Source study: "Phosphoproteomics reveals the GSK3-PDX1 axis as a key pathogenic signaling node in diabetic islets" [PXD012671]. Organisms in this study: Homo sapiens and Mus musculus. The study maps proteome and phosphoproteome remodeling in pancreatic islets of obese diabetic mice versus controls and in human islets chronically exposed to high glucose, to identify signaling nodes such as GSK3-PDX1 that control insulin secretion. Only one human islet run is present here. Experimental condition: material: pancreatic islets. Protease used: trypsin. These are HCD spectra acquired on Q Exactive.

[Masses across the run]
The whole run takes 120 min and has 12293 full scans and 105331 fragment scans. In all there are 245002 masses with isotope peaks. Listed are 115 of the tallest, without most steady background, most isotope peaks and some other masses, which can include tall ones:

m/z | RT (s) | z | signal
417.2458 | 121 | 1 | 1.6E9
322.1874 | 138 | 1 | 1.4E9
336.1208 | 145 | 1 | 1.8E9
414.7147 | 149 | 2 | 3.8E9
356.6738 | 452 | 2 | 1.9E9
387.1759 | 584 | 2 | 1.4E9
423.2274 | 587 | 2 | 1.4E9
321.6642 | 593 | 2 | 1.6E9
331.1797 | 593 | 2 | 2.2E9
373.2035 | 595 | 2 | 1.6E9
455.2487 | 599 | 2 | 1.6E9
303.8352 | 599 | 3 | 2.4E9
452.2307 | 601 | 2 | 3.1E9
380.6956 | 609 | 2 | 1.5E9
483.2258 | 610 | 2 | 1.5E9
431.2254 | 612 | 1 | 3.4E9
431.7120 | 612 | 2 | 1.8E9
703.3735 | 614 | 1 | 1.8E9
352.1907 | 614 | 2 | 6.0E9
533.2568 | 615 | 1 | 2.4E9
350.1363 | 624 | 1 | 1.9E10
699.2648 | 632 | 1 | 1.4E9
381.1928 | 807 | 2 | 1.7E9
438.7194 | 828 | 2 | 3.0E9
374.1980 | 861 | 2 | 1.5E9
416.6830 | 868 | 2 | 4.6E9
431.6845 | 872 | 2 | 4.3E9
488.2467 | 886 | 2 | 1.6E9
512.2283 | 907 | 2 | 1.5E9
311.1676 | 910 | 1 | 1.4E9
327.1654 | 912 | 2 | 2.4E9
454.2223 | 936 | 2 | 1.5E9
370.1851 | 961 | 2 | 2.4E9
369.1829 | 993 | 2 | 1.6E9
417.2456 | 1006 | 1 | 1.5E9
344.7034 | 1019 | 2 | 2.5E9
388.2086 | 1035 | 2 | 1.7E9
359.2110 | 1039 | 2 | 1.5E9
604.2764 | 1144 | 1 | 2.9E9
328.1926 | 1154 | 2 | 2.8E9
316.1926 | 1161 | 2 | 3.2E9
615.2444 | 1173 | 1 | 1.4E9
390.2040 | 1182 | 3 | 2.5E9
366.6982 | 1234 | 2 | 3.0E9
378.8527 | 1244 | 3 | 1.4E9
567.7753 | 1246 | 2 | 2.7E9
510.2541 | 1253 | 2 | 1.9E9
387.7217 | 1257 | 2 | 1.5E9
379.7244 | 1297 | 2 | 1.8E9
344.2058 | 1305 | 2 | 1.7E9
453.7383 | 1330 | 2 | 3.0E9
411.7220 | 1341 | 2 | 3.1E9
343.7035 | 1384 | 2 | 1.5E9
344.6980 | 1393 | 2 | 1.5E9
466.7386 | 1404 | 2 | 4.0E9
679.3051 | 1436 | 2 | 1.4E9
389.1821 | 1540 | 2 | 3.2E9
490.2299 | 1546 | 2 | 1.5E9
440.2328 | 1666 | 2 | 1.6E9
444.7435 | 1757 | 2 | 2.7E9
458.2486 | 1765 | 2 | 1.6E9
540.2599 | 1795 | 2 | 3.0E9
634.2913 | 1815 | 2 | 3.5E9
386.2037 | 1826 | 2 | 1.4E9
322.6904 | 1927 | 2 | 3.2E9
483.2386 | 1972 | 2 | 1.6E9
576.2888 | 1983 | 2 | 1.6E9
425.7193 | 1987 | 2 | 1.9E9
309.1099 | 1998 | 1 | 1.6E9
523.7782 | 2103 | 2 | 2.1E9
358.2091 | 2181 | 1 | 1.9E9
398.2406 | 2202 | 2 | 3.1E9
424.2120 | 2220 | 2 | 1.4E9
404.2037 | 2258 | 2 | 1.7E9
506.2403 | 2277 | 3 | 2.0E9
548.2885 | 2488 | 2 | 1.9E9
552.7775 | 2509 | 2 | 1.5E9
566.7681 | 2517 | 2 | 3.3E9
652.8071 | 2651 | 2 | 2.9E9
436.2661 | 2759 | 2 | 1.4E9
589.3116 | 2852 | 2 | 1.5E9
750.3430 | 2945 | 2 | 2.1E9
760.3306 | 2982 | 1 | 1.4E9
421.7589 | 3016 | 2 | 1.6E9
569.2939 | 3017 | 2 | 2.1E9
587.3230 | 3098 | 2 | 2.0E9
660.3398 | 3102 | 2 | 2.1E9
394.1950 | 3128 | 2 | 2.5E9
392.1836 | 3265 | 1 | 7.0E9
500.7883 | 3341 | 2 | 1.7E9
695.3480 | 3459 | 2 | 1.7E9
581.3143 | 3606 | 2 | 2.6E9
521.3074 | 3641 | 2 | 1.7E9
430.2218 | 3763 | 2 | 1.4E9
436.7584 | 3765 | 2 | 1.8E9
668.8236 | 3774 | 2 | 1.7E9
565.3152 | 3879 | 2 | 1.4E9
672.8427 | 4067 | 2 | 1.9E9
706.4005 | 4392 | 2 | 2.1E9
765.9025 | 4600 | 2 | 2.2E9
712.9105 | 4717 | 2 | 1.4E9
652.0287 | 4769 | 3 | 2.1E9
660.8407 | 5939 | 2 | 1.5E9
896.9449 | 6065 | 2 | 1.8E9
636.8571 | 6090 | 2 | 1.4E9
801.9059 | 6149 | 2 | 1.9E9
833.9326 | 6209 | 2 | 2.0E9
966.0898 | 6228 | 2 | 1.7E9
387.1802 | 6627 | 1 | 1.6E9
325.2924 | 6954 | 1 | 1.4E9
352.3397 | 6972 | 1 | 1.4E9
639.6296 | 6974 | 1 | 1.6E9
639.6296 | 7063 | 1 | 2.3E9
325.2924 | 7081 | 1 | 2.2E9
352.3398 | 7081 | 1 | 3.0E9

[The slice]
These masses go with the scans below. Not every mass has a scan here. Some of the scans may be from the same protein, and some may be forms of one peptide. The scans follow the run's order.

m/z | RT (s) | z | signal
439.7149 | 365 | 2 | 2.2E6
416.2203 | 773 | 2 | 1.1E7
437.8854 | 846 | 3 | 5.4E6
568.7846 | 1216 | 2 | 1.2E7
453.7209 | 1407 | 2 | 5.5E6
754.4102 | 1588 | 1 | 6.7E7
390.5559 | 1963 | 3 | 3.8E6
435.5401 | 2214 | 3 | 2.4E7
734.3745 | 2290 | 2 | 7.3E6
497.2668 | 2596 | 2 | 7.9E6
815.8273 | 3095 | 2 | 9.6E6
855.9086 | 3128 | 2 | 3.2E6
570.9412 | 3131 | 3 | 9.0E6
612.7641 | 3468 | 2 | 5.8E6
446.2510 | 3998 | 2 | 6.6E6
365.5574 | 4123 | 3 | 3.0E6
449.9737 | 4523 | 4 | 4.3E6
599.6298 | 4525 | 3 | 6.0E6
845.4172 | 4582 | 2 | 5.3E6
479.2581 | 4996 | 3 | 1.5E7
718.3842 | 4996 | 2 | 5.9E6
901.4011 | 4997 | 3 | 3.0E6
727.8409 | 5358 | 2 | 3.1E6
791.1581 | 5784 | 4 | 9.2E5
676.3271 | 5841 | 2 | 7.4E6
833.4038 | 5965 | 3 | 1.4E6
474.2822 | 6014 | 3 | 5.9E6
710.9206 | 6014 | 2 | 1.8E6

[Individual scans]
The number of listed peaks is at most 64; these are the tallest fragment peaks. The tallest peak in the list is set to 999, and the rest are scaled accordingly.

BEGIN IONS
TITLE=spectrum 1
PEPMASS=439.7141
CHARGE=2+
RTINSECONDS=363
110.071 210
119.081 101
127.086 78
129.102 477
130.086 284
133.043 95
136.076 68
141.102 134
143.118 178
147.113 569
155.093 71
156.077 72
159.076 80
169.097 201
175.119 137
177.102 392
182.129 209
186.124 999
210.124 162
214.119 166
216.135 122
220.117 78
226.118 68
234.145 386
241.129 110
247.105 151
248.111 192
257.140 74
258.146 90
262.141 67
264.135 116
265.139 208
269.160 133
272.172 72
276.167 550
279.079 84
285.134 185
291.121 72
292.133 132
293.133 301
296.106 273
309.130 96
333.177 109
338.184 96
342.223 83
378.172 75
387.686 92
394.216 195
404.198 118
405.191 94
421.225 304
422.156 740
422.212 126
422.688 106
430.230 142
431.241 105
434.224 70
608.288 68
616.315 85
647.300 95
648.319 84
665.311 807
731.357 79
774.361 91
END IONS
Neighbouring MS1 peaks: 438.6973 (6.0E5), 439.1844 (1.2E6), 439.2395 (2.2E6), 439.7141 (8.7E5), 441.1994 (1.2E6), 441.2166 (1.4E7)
Best hit: NVGSSTGEK
P(correct): 0.99
Next best: none close
Annotation: 129.102 is y1-H2O | 130.086 is y1-NH3 | 147.113 is y1 | 186.124 is a2 | 214.119 is b2 | 258.146 is y2-H2O | 333.177 is y3 | 434.224 is y4 | 608.288 is y6 | 647.300 is y7-H2O | 665.311 is y7

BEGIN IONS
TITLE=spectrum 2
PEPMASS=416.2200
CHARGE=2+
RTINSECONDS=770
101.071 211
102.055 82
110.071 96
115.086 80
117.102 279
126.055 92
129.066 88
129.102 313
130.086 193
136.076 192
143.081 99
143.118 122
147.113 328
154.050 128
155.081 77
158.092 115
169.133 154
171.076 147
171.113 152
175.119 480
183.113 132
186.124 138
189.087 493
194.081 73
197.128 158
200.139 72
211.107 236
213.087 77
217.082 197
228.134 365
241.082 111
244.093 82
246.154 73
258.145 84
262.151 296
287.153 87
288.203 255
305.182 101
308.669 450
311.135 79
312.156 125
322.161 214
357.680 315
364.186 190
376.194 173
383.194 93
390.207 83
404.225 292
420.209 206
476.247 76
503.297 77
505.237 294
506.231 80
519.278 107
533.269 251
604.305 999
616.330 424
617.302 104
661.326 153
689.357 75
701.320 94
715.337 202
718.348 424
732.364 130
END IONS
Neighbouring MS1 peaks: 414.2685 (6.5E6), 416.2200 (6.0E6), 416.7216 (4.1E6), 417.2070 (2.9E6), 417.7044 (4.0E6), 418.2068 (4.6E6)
Best hit: LGQESAAR
P(correct): 0.99
Next best: none close
Annotation: 101.071 is imm(Q) | 102.055 is imm(E) | 143.118 is a2 | 158.092 is y1-NH3 | 171.113 is b2 | 175.119 is y1 | 246.154 is y2 | 322.161 is y6-H2O(2+) | 404.225 is y4 | 533.269 is y5 | 661.326 is y6 | 701.320 is y7-NH3 | 718.348 is y7

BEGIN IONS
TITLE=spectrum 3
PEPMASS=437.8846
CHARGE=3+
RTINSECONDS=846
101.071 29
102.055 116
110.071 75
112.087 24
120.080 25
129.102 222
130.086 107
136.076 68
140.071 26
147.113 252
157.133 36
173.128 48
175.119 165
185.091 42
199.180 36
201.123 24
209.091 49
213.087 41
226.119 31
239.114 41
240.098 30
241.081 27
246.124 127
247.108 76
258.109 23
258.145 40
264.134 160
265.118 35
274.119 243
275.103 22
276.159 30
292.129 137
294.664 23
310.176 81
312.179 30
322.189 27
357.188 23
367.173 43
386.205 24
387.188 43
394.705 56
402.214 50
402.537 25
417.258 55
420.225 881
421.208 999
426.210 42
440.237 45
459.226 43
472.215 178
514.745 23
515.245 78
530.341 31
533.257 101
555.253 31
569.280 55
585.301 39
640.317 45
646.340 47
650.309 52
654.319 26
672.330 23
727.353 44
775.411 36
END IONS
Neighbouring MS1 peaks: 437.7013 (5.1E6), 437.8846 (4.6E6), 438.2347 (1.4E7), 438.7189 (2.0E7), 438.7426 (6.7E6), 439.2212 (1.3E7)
Best hit: RAEDLSAEQHR
P(correct): 0.90
Next best: none close
Annotation: 101.071 is imm(Q) | 102.055 is imm(E) | 110.071 is imm(H) | 112.087 is imm(R-NH3) | 175.119 is y1 | 312.179 is y2 | 357.188 is b3 | 440.237 is y3 | 472.215 is b4 | 569.280 is y4 | 585.301 is b5 | 640.317 is y5 | 654.319 is b6-H2O | 672.330 is b6 | 727.353 is y6

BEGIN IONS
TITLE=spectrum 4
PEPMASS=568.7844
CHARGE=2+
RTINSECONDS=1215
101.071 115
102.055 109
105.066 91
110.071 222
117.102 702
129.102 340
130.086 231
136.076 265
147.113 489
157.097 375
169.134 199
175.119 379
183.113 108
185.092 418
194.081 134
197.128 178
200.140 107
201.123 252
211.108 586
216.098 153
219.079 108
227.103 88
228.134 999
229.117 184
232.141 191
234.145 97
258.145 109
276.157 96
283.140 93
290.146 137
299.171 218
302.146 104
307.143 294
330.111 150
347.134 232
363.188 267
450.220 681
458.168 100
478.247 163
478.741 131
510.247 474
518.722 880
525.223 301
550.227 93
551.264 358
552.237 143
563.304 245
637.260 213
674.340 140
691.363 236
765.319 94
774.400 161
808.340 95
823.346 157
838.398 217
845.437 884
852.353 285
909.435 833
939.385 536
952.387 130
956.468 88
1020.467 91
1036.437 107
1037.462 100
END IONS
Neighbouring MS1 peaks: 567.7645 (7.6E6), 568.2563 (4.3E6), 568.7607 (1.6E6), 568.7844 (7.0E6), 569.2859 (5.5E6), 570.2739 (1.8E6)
Best hit: VQAM[Oxidation]QISSEK
P(correct): 0.99
Next best: none close
Annotation: 101.071 is imm(Q) | 102.055 is imm(E) | 129.102 is y1-H2O | 130.086 is y1-NH3 | 147.113 is y1 | 200.140 is a2 | 211.108 is b2-NH3 | 228.134 is b2 | 258.145 is y2-H2O | 276.157 is y2 | 299.171 is b3 | 363.188 is y3 | 450.220 is y4 | 510.247 is y9-H2O(2+) | 563.304 is y5 | 674.340 is y6-NH3 | 691.363 is y6 | 774.400 is y7-CH4SO | 838.398 is y7 | 845.437 is y8-CH4SO | 909.435 is y8 | 1020.467 is y9-NH3

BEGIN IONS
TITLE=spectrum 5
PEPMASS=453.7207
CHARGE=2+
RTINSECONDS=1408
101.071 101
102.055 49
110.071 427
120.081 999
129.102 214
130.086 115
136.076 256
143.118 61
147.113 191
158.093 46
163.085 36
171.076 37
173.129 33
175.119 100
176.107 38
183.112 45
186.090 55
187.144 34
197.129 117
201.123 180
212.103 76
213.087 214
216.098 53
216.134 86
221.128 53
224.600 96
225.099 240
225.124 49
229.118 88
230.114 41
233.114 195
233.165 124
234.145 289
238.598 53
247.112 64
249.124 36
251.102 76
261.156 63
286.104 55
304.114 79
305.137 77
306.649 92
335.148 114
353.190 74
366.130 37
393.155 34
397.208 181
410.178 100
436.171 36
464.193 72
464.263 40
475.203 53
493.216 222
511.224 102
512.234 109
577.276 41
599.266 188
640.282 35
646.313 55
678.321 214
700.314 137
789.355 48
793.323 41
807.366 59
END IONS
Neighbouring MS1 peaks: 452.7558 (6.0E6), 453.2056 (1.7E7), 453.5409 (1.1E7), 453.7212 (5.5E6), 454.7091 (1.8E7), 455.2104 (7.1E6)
Best hit: VETLEC[Carbamidomethyl]R
P(correct): 0.90
Next best: none close
Annotation: 102.055 is imm(E) | 158.093 is y1-NH3 | 175.119 is y1 | 201.123 is a2 | 229.118 is b2 | 335.148 is y2 | 464.193 is y3 | 577.276 is y4 | 678.321 is y5 | 789.355 is y6-H2O | 807.366 is y6
Likely interfering peptide: HSQGTFTSDYSK, 3+, precursor 453.20. Ions: 147.113 is y1 | 225.099 is b2 | 234.145 is y2 | 397.208 is y3 | 410.178 is b4 | 511.224 is b5 | 512.234 is y4 | 599.266 is y5 | 700.314 is y6

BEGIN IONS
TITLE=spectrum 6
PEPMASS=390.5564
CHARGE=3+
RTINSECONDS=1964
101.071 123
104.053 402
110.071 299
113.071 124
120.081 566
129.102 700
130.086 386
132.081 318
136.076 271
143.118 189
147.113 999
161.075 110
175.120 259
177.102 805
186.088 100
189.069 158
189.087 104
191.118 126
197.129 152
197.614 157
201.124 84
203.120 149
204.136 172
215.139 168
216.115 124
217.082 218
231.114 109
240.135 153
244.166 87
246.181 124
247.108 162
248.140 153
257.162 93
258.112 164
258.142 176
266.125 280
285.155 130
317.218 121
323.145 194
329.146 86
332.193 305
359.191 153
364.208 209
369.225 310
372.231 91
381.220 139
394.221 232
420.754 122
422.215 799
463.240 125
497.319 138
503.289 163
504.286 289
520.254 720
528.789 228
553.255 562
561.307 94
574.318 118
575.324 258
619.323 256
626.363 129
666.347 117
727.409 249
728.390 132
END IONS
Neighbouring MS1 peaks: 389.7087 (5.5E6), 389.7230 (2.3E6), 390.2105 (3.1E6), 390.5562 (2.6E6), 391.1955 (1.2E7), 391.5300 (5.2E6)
Best hit: LSEITEKPPR
P(correct): 0.90
Next best: none close
Annotation: 175.120 is y1 | 201.124 is b2 | 364.208 is y6(2+) | 369.225 is y3 | 420.754 is y7(2+) | 497.319 is y4 | 528.789 is y9(2+) | 626.363 is y5 | 727.409 is y6

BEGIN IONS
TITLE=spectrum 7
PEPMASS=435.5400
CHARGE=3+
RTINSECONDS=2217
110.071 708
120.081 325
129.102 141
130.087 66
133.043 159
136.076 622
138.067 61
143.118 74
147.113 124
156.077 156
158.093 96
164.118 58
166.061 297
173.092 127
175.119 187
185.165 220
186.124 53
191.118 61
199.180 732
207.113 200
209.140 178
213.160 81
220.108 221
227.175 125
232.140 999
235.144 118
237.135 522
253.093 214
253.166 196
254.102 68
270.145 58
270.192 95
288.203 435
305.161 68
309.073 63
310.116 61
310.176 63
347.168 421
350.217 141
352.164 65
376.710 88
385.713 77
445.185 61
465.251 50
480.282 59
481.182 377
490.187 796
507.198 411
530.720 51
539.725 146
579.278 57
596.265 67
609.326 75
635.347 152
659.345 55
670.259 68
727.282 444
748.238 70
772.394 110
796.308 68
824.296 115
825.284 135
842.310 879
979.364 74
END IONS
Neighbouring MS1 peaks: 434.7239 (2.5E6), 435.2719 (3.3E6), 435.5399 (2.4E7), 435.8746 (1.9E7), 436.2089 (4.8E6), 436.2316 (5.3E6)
Best hit: IYDDYYPDLK
P(correct): 0.90
Next best: none close
Annotation: 129.102 is y1-H2O | 130.087 is y1-NH3 | 136.076 is imm(Y) | 147.113 is y1 | 507.198 is b4 | 596.265 is y9(2+) | 635.347 is y5 | 670.259 is b5

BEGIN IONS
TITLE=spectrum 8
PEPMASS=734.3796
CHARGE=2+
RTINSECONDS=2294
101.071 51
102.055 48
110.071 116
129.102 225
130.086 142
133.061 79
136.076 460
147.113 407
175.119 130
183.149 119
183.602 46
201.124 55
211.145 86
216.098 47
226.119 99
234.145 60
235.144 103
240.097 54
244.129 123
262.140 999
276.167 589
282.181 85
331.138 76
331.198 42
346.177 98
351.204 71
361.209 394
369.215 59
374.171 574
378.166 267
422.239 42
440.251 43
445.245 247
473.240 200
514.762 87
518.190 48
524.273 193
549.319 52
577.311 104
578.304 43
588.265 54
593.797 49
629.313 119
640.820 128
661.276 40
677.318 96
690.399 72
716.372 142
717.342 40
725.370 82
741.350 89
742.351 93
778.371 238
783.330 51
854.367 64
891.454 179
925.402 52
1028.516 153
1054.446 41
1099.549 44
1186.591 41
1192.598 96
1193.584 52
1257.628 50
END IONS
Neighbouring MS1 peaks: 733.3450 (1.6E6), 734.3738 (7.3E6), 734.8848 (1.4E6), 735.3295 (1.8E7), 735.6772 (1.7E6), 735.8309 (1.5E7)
Best hit: PLASAHLTSAAGDTR
P(correct): 0.99
Next best: none close
Annotation: 110.071 is imm(H) | 175.119 is y1 | 183.149 is a2 | 211.145 is b2 | 276.167 is y2 | 282.181 is b3 | 351.204 is b4-H2O | 369.215 is b4 | 374.171 is y3-NH3 | 422.239 is b5-H2O | 440.251 is b5 | 514.762 is y10(2+) | 549.319 is a6 | 577.311 is b6 | 593.797 is y12(2+) | 629.313 is y13(2+) | 677.318 is y7 | 690.399 is b7 | 725.370 is parent-H2O(2+) | 778.371 is y8 | 891.454 is y9 | 1028.516 is y10 | 1099.549 is y11 | 1186.591 is y12 | 1192.598 is b13 | 1257.628 is y13

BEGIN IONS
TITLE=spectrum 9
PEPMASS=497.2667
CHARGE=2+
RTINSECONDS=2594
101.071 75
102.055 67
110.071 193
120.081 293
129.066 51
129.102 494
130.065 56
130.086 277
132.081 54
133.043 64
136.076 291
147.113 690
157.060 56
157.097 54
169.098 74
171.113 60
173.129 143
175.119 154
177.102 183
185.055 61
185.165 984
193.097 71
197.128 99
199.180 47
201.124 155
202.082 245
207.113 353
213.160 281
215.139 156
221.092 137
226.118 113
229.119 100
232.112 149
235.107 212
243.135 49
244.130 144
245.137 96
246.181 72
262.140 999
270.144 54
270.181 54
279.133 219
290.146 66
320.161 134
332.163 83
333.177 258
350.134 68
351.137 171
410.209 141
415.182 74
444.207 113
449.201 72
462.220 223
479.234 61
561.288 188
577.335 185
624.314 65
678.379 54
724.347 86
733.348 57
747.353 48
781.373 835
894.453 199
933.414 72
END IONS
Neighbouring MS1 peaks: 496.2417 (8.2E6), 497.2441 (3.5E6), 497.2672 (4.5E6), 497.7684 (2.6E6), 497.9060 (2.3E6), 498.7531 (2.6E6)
Best hit: VLGYVEADK
P(correct): 0.99
Next best: none close
Annotation: 102.055 is imm(E) | 129.102 is y1-H2O | 130.086 is y1-NH3 | 136.076 is imm(Y) | 147.113 is y1 | 171.113 is int(LG) | 185.165 is a2 | 193.097 is int(GY-CO) | 201.124 is int(VE-CO) | 213.160 is b2 | 221.092 is int(GY) | 229.119 is int(VE) | 244.130 is y2-H2O | 262.140 is y2 | 270.181 is b3 | 320.161 is int(GYV) | 333.177 is y3 | 415.182 is int(VEAD) | 444.207 is y4-H2O | 449.201 is int(GYVE) | 462.220 is y4 | 561.288 is y5 | 724.347 is y6 | 781.373 is y7 | 894.453 is y8

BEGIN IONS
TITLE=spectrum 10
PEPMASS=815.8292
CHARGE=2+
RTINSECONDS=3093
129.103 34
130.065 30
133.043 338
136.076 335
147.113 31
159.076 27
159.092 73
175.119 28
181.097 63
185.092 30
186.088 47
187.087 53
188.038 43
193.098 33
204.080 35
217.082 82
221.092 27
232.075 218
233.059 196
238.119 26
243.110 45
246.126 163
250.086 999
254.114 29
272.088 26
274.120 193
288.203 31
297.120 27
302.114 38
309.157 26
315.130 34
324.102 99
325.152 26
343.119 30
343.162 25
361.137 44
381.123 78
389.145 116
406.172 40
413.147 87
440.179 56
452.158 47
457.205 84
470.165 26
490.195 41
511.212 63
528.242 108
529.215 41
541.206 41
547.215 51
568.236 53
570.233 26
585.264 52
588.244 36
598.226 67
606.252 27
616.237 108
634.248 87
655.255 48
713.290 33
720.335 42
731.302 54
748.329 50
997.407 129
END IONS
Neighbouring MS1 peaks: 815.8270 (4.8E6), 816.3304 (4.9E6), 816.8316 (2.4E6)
Best hit: unassigned

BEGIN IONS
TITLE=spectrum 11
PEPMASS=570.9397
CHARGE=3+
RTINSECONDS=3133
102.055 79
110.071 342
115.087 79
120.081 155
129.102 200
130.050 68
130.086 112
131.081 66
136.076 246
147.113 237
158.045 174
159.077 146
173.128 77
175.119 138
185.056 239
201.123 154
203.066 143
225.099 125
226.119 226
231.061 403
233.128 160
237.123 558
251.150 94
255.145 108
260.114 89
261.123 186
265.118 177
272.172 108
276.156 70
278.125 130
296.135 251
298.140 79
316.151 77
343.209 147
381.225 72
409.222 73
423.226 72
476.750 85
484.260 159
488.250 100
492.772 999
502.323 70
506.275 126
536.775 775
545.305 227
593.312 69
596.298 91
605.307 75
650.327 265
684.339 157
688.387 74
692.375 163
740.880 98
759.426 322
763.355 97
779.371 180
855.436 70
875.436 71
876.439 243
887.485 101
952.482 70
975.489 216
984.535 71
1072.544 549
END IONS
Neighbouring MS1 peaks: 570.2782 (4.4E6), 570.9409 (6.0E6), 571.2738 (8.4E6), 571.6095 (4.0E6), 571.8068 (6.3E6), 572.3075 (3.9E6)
Best hit: N[Deamidated]DIASHPPVEGSYAPR
P(correct): 0.95
Next best: none close
Annotation: 102.055 is imm(E) | 110.071 is imm(H) | 136.076 is imm(Y) | 175.119 is y1 | 203.066 is a2 | 231.061 is b2 | 255.145 is y2-NH3 | 272.172 is y2 | 278.125 is int(ASH-H2O) | 296.135 is int(ASH) | 316.151 is a3 | 343.209 is y3 | 409.222 is int(IASH) | 423.226 is int(PPVE) | 488.250 is y9(2+) | 506.275 is y4 | 536.775 is y10(2+) | 596.298 is y11-H2O(2+) | 605.307 is y11(2+) | 650.327 is y6 | 684.339 is y13(2+) | 740.880 is y14(2+) | 779.371 is y7 | 975.489 is y9 | 1072.544 is y10

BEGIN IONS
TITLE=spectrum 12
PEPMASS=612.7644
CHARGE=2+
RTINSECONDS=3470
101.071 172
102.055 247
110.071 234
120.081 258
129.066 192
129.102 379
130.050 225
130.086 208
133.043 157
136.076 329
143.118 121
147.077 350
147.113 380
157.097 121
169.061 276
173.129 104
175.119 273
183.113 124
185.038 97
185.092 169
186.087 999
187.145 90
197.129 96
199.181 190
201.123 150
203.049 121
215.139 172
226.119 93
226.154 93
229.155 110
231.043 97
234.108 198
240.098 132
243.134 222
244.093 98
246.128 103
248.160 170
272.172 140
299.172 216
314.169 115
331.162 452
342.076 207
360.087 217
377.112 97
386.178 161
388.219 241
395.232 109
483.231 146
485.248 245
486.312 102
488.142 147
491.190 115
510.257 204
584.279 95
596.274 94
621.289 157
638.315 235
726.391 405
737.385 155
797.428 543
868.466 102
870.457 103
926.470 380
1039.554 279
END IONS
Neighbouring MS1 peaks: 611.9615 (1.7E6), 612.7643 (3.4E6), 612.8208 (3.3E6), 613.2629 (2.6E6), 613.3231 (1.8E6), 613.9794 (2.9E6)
Best hit: C[Pyro-carbamidomethyl]SEQVQDFTK
P(correct): 0.75
Next best: none close
Annotation: 101.071 is imm(Q) | 102.055 is imm(E) | 120.081 is imm(F) | 129.102 is y1-H2O | 130.086 is y1-NH3 | 147.113 is y1 | 203.049 is a2 | 231.043 is b2 | 248.160 is y2 | 342.076 is b3-H2O | 360.087 is b3 | 395.232 is y3 | 488.142 is b4 | 510.257 is y4 | 621.289 is y5-NH3 | 638.315 is y5 | 737.385 is y6

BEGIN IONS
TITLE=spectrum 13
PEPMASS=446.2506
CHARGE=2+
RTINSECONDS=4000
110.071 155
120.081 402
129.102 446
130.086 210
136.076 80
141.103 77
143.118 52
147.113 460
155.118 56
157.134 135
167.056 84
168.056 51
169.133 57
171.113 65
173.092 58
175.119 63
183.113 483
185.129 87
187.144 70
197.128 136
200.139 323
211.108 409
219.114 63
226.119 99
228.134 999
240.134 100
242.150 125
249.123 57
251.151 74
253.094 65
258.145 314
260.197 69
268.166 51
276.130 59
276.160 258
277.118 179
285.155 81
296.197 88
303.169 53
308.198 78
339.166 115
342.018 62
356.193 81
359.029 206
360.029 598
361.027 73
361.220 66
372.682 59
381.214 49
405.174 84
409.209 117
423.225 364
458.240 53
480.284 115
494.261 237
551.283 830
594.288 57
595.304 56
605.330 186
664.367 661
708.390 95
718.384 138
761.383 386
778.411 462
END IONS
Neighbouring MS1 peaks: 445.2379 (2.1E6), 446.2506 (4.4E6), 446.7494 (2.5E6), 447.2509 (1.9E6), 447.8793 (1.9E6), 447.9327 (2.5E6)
Best hit: LNLGAFEK
P(correct): 0.99
Next best: none close
Annotation: 120.081 is imm(F) | 129.102 is y1-H2O | 130.086 is y1-NH3 | 143.118 is int(LG-CO) | 147.113 is y1 | 171.113 is int(LG) | 200.139 is a2 | 211.108 is b2-NH3 | 219.114 is int(AF) | 228.134 is b2 | 242.150 is int(LGA) | 249.123 is int(FE-CO) | 258.145 is y2-H2O | 277.118 is int(FE) | 285.155 is int(NLG) | 356.193 is int(NLGA) | 381.214 is b4-NH3 | 405.174 is int(GAFE) | 423.225 is y3 | 494.261 is y4 | 551.283 is y5 | 664.367 is y6 | 761.383 is y7-NH3 | 778.411 is y7

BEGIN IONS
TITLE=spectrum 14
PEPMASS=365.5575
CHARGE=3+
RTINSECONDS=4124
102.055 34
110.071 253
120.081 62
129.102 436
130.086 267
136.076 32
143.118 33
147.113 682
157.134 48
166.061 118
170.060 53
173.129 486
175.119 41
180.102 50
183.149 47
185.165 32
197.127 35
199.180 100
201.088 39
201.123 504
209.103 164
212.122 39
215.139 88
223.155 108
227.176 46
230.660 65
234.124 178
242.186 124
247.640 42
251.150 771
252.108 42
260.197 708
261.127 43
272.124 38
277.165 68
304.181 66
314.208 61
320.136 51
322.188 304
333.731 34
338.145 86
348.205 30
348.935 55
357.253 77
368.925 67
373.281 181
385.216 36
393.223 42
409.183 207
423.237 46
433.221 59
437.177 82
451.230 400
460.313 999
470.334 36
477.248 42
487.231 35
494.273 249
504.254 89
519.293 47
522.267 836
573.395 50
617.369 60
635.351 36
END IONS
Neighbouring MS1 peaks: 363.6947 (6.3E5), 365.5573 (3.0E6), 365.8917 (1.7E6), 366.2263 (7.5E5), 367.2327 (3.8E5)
Best hit: LHAEAISLLK
P(correct): 0.99
Next best: none close
Annotation: 102.055 is imm(E) | 110.071 is imm(H) | 129.102 is y1-H2O | 130.086 is y1-NH3 | 147.113 is y1 | 173.129 is int(IS-CO) | 199.180 is int(LL-CO) | 201.088 is int(AE) | 201.123 is int(IS) | 209.103 is int(HA) | 223.155 is a2 | 227.176 is int(LL) | 230.660 is y4(2+) | 242.186 is y2-H2O | 251.150 is b2 | 260.197 is y2 | 272.124 is int(AEA) | 304.181 is b3-H2O | 314.208 is y6-NH3(2+) | 320.136 is int(HAE-H2O) | 322.188 is b3 | 338.145 is int(HAE) | 373.281 is y3 | 409.183 is int(HAEA) | 423.237 is a4 | 433.221 is b4-H2O | 451.230 is b4 | 460.313 is y4 | 494.273 is a5 | 504.254 is b5-H2O | 522.267 is b5 | 573.395 is y5 | 635.351 is b6

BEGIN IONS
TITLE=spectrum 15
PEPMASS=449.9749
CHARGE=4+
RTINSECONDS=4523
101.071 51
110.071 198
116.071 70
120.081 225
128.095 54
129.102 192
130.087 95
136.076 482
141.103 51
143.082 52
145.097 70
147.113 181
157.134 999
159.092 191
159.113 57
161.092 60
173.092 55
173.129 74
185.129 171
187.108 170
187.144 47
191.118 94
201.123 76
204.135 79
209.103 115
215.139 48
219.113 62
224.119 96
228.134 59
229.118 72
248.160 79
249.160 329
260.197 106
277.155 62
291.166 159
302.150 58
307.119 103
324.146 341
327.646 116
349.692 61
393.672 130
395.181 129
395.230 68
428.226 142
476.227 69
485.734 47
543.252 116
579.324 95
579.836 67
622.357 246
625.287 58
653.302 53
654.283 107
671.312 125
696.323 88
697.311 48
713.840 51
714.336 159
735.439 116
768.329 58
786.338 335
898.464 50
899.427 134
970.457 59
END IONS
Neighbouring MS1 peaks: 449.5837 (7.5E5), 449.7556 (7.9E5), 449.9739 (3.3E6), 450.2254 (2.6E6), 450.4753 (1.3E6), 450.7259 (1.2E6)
Best hit: AIWHAFTALDQDHSGK
P(correct): 0.99
Next best: none close
Annotation: 101.071 is imm(Q) | 110.071 is imm(H) | 120.081 is imm(F) | 129.102 is y1-H2O | 130.087 is y1-NH3 | 145.097 is int(TA-CO) | 147.113 is y1 | 157.134 is a2 | 159.092 is imm(W) | 173.092 is int(TA) | 185.129 is b2 | 187.108 is y2-NH3 | 191.118 is int(AF-CO) | 201.123 is int(LD-CO) | 204.135 is y2 | 209.103 is int(HA) | 219.113 is int(AF) | 229.118 is int(LD) | 291.166 is y3 | 324.146 is int(WH) | 327.646 is y6-NH3(2+) | 393.672 is y7(2+) | 395.181 is int(WHA) | 428.226 is y4 | 476.227 is y13(3+) | 485.734 is y9(2+) | 543.252 is y5 | 653.302 is y6-H2O | 654.283 is y6-NH3 | 671.312 is y6 | 713.840 is y13(2+) | 768.329 is y7-H2O | 786.338 is y7 | 898.464 is b8 | 899.427 is y8 | 970.457 is y9

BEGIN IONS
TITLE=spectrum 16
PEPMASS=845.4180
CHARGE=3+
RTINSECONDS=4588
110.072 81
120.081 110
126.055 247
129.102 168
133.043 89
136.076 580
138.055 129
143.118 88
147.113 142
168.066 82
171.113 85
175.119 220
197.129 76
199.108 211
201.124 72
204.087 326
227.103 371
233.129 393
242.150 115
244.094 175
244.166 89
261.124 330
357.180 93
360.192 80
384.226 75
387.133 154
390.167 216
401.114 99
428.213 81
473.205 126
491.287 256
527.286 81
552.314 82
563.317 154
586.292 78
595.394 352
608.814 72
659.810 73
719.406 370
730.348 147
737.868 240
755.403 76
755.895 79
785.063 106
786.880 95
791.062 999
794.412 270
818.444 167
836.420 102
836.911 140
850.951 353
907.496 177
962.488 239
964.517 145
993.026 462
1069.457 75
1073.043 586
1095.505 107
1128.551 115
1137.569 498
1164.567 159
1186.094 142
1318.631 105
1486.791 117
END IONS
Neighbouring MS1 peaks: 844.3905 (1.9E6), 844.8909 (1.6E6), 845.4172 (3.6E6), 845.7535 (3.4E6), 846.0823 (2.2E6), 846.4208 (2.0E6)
Best hit: YPEC[Carbamidomethyl]GNLLLRPSGDGADGVSVTTR
P(correct): 0.99
Next best: none close
Annotation: 133.043 is imm(C(cam)) | 136.076 is imm(Y) | 175.119 is y1 | 199.108 is int(PE-CO) | 201.124 is int(VT) | 227.103 is int(PE) | 233.129 is a2 | 244.094 is int(DGA) | 261.124 is b2 | 360.192 is y3-NH3 | 387.133 is int(PEC[Carbamidomethyl]) | 390.167 is b3 | 563.317 is y5 | 608.814 is b10(2+) | 719.406 is y7 | 737.868 is y15(2+) | 786.880 is b14(2+) | 791.062 is y23(3+) | 794.412 is y16(2+) | 850.951 is y17(2+) | 907.496 is y18(2+) | 962.488 is y10 | 964.517 is y19(2+) | 993.026 is y20(2+) | 1073.043 is y21(2+) | 1128.551 is y22-H2O(2+) | 1137.569 is y22(2+) | 1186.094 is y23(2+) | 1318.631 is y14

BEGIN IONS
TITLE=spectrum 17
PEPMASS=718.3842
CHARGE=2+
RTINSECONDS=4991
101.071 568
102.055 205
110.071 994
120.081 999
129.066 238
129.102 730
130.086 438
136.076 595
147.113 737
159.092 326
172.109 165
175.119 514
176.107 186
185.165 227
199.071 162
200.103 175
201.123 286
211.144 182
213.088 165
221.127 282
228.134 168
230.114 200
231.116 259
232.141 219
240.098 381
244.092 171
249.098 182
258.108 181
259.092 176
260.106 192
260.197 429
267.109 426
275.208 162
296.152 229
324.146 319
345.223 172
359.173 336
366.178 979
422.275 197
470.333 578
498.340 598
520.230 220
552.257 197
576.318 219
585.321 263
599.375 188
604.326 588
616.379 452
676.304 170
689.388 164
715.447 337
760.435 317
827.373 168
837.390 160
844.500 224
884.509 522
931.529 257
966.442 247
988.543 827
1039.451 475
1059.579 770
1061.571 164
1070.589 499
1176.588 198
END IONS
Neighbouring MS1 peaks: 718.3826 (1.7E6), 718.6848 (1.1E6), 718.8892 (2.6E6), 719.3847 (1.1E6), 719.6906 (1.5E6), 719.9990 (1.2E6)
Best hit: VEHWGLDEPLLK
P(correct): 0.90
Next best: none close
Annotation: 102.055 is imm(E) | 110.071 is imm(H) | 129.102 is y1-H2O | 130.086 is y1-NH3 | 147.113 is y1 | 159.092 is imm(W) | 201.123 is a2 | 260.197 is y2 | 366.178 is b3 | 470.333 is y4 | 552.257 is b4 | 599.375 is y5 | 604.326 is y10(2+) | 837.390 is b7 | 884.509 is y8 | 1070.589 is y9

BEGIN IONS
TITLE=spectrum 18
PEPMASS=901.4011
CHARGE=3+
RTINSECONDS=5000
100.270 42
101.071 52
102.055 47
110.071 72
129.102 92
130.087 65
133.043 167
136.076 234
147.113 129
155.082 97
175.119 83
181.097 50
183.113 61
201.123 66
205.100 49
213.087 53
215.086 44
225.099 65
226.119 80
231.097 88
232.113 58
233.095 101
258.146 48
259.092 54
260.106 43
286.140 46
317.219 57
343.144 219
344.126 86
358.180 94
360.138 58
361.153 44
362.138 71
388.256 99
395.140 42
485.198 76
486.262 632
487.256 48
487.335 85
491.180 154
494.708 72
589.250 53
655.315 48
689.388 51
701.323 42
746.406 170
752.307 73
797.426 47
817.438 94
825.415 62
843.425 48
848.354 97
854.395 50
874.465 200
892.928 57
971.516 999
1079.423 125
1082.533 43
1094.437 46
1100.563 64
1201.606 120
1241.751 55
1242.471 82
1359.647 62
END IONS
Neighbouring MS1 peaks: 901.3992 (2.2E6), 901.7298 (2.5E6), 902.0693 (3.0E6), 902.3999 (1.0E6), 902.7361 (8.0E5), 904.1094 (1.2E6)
Best hit: MTEEPLM[Oxidation]C[Carbamidomethyl]AYC[Carbamidomethyl]VTEPGAGSDVAGIK
P(correct): 0.99
Next best: none close
Annotation: 102.055 is imm(E) | 129.102 is y1-H2O | 130.087 is y1-NH3 | 133.043 is imm(C(cam)) | 136.076 is imm(Y) | 147.113 is y1 | 155.082 is int(PG) | 183.113 is int(VT-H2O) | 201.123 is int(VT) | 205.100 is a2 | 213.087 is int(TE-H2O) | 215.086 is b2-H2O | 226.119 is int(PGA) | 231.097 is int(TE) | 232.113 is int(C[Carbamidomethyl]V-CO) | 233.095 is b2 | 259.092 is int(EE) | 260.106 is int(C[Carbamidomethyl]V) | 286.140 is int(DVA) | 317.219 is y3 | 343.144 is int(C[Carbamidomethyl]VT-H2O) | 344.126 is b3-H2O | 358.180 is int(PLM[Oxidation]) | 360.138 is int(TEE) | 361.153 is int(C[Carbamidomethyl]VT) | 362.138 is b3 | 388.256 is y4 | 395.140 is int(C[Carbamidomethyl]AY) | 485.198 is int(PGAGSD) | 486.262 is y11(2+) | 491.180 is b4 | 589.250 is int(PLM[Oxidation]C[Carbamidomethyl]A) | 689.388 is y7 | 701.323 is b6 | 746.406 is y8 | 752.307 is int(PLM[Oxidation]C[Carbamidomethyl]AY) | 817.438 is y9 | 848.354 is b7 | 874.465 is y10 | 971.516 is y11 | 1079.423 is b9 | 1100.563 is y12 | 1201.606 is y13

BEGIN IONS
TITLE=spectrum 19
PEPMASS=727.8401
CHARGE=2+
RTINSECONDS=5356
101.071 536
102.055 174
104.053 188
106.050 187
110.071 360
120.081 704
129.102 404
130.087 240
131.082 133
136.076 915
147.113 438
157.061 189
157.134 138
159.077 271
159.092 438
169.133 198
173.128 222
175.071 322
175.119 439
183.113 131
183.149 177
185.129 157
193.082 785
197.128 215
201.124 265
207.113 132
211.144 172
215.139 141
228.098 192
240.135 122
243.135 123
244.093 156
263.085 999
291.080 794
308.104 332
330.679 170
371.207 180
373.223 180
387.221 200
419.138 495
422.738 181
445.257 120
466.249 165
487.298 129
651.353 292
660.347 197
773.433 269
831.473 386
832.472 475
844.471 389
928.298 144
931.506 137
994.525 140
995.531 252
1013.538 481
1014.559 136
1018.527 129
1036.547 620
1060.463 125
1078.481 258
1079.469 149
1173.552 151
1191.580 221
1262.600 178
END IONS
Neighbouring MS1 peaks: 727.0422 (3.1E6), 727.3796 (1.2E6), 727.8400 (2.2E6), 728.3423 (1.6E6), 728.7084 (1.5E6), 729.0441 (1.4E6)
Best hit: C[Pyro-carbamidomethyl]FQPPIHQSLASS
P(correct): 0.75
Next best: none close
Annotation: 101.071 is imm(Q) | 106.050 is y1 | 110.071 is imm(H) | 120.081 is imm(F) | 175.071 is y2-H2O | 193.082 is y2 | 263.085 is a2 | 291.080 is b2 | 419.138 is b3 | 445.257 is int(PPIH) | 660.347 is int(PPIHQS) | 1018.527 is y10-H2O | 1036.547 is y10 | 1060.463 is b9-H2O | 1078.481 is b9 | 1173.552 is b10-H2O | 1262.600 is b11

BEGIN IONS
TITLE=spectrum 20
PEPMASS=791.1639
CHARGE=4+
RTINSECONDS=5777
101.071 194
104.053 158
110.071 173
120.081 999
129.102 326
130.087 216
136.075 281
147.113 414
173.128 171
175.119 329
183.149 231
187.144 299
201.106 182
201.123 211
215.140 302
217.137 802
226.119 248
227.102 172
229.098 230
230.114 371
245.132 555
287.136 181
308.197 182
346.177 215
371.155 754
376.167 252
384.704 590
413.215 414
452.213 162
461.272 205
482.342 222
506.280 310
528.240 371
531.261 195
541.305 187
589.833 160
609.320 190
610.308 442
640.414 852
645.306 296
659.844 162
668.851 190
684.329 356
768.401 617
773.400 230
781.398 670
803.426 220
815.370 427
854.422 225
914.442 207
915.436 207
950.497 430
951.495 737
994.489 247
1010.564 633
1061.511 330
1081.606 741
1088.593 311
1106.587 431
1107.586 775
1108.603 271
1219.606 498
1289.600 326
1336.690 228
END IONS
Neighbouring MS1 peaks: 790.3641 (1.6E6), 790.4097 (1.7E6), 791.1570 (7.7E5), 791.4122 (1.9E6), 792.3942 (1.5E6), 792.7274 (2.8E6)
Best hit: HISPAFQPPLPPTDGSTVVPAGPEPPPQSSR picked at isotope +1
P(correct): 0.90
Next best: none close
Annotation: 101.071 is imm(Q) | 110.071 is imm(H) | 120.081 is imm(F) | 175.119 is y1 | 226.119 is int(PAG) | 308.197 is int(PPL) | 371.155 is int(PTDG) | 384.704 is y7(2+) | 452.213 is int(PAGPE) | 506.280 is b5 | 610.308 is y12(2+) | 659.844 is y13(2+) | 768.401 is y7 | 781.398 is b7 | 803.426 is y16(2+) | 994.489 is y9 | 1088.593 is b10 | 1219.606 is y12

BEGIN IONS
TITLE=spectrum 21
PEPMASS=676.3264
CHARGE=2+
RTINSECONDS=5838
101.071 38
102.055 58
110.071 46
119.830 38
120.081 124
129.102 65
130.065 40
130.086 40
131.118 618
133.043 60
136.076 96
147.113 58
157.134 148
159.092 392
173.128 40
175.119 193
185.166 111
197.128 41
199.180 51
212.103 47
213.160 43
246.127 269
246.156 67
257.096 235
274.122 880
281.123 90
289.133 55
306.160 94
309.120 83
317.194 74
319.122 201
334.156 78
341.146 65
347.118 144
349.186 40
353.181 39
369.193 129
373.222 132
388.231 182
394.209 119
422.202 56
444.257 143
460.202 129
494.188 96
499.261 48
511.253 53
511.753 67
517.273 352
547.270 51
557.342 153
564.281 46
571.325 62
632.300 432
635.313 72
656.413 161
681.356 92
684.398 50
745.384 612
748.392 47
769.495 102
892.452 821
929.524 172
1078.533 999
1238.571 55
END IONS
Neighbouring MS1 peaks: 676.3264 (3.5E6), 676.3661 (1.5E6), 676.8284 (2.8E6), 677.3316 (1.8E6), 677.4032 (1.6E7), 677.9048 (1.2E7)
Best hit: LC[Carbamidomethyl]WFLDEAAAR
P(correct): 0.99
Next best: none close
Annotation: 102.055 is imm(E) | 120.081 is imm(F) | 133.043 is imm(C(cam)) | 159.092 is imm(W) | 175.119 is y1 | 246.127 is a2 | 246.156 is y2 | 274.122 is b2 | 306.160 is int(WF-CO) | 317.194 is y3 | 319.122 is int(C[Carbamidomethyl]W-CO) | 334.156 is int(WF) | 347.118 is int(C[Carbamidomethyl]W) | 388.231 is y4 | 460.202 is b3 | 494.188 is int(C[Carbamidomethyl]WF) | 499.261 is y5-H2O | 517.273 is y5 | 632.300 is y6 | 745.384 is y7 | 892.452 is y8 | 1078.533 is y9 | 1238.571 is y10

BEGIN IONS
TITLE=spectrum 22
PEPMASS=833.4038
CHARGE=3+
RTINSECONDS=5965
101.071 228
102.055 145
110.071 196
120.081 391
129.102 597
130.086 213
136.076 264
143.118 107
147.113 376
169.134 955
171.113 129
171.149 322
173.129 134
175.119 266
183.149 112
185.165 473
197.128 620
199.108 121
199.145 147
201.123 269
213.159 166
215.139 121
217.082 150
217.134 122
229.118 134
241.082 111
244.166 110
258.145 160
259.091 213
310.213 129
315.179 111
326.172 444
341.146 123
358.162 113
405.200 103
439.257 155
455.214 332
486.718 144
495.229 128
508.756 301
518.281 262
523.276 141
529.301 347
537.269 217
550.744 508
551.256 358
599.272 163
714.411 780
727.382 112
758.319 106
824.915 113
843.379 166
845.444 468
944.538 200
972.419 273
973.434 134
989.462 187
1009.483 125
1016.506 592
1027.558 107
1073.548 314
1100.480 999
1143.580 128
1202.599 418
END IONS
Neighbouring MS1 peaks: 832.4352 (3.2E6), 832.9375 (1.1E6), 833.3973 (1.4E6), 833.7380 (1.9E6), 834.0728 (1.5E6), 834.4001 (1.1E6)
Best hit: [Carbamidomethyl]-VWAHYEEQPVEEVMPVLEEK
P(correct): 0.40
Next best: VWAH[Carbamidomethyl]YEEQPVEEVMPVLEEK 0.20
Too few site-determining ions to place the modification firmly.
Annotation (top candidate): 101.071 is imm(Q) | 102.055 is imm(E) | 110.071 is imm(H) | 129.102 is a1 | 130.086 is y1-NH3 | 136.076 is imm(Y) | 147.113 is y1 | 258.145 is y2-H2O | 310.213 is int(PVL) | 315.179 is a2 | 326.172 is int(PVE) | 358.162 is int(VEE) | 405.200 is y3 | 439.257 is int(PVLE) | 455.214 is int(PVEE) | 486.718 is b7(2+) | 518.281 is y4 | 550.744 is b8(2+) | 599.272 is b9(2+) | 714.411 is y6 | 843.379 is b6 | 845.444 is y7 | 972.419 is b7 | 1073.548 is y9 | 1100.480 is b8 | 1202.599 is y10

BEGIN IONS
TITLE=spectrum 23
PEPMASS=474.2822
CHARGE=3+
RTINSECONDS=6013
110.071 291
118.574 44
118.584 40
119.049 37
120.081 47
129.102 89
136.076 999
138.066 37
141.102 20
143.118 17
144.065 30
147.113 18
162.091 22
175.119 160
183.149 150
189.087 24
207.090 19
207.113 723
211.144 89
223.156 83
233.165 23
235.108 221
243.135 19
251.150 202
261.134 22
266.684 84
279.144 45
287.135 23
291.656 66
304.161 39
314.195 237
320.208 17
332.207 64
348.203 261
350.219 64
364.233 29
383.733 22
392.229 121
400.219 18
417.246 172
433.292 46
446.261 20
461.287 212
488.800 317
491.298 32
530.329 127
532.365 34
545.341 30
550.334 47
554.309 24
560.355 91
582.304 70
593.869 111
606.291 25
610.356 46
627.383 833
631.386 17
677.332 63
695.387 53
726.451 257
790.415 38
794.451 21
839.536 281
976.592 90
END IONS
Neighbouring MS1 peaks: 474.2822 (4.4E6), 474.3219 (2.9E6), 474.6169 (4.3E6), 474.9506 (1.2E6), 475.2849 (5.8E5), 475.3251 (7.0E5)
Best hit: YAPLHLVPLIER
P(correct): 0.99
Next best: none close
Annotation: 110.071 is imm(H) | 136.076 is imm(Y) | 175.119 is y1 | 183.149 is int(PL-CO) | 207.113 is a2 | 211.144 is int(PL) | 223.156 is int(LH-CO) | 235.108 is b2 | 243.135 is int(IE) | 251.150 is int(LH) | 287.135 is y2-NH3 | 291.656 is b5(2+) | 304.161 is y2 | 314.195 is y5(2+) | 348.203 is int(PLH) | 350.219 is int(HLV) | 364.233 is int(LHL) | 400.219 is y3-NH3 | 417.246 is y3 | 446.261 is b8(2+) | 461.287 is int(PLHL) | 488.800 is y8(2+) | 530.329 is y4 | 545.341 is y9(2+) | 550.334 is b10-H2O(2+) | 554.309 is a5 | 560.355 is int(PLHLV) | 582.304 is b5 | 593.869 is y10(2+) | 610.356 is y5-NH3 | 627.383 is y5 | 695.387 is b6 | 726.451 is y6 | 794.451 is b7 | 839.536 is y7 | 976.592 is y8

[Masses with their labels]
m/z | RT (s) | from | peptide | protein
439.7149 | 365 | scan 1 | NVGSSTGEK | SIRT1
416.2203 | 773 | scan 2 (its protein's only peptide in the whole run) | LGQESAAR | OGFOD2 (rests on one peptide)
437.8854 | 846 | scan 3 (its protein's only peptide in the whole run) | RAEDLSAEQHR | MBOAT1 (rests on one peptide)
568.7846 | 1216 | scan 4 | VQAM[Oxidation]QISSEK | CDV3
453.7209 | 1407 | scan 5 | VETLEC[Carbamidomethyl]R | STAP2
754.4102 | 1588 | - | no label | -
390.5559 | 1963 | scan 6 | LSEITEKPPR | SIRT1
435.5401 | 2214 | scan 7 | IYDDYYPDLK | CXADR
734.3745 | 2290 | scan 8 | PLASAHLTSAAGDTR | GBF1
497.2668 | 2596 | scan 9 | VLGYVEADK | STAP2
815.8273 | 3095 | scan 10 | no label | -
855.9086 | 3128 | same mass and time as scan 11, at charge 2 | N[Deamidated]DIASHPPVEGSYAPR | SND1
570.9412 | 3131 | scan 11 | N[Deamidated]DIASHPPVEGSYAPR | SND1
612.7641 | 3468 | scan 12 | C[Pyro-carbamidomethyl]SEQVQDFTK (uncertain) | CMC1, if the peptide is right
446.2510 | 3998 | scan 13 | LNLGAFEK | STAP2
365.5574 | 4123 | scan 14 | LHAEAISLLK | VPS11
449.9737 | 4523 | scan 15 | AIWHAFTALDQDHSGK | SWAP70
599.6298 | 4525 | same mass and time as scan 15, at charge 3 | AIWHAFTALDQDHSGK | SWAP70
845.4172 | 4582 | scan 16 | YPEC[Carbamidomethyl]GNLLLRPSGDGADGVSVTTR | STAP2
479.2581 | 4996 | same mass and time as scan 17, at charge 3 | VEHWGLDEPLLK | HLA-DRA (or a close relative)
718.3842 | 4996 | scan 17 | VEHWGLDEPLLK | HLA-DRA (or a close relative)
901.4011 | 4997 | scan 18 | MTEEPLM[Oxidation]C[Carbamidomethyl]AYC[Carbamidomethyl]VTEPGAGSDVAGIK | ACADM
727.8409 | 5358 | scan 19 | C[Pyro-carbamidomethyl]FQPPIHQSLASS (uncertain) | CYFIP1, if the peptide is right
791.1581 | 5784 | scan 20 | HISPAFQPPLPPTDGSTVVPAGPEPPPQSSR picked at isotope +1 | ARHGAP17
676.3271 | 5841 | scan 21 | LC[Carbamidomethyl]WFLDEAAAR | PGLS
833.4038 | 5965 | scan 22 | [Carbamidomethyl]-VWAHYEEQPVEEVMPVLEEK (only a guess) | SND1, if the peptide is right
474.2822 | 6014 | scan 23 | YAPLHLVPLIER | CYFIP1 (or a close relative)
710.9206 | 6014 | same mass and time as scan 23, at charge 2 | YAPLHLVPLIER | CYFIP1 (or a close relative)

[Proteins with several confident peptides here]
- Scans 1 and 6: 2 peptides of NAD-dependent protein deacetylase sirtuin-1 (SIRT1, Q96EB6). These scans cover residues 507-516 and 602-610 of its 747 residues.
- Scans 5, 9, 13 and 16: 4 peptides of Signal-transducing adaptor protein 2 (STAP2, Q9UGK3). These scans cover residues 63-70, 100-106, 169-192 and 253-261 of its 403 residues.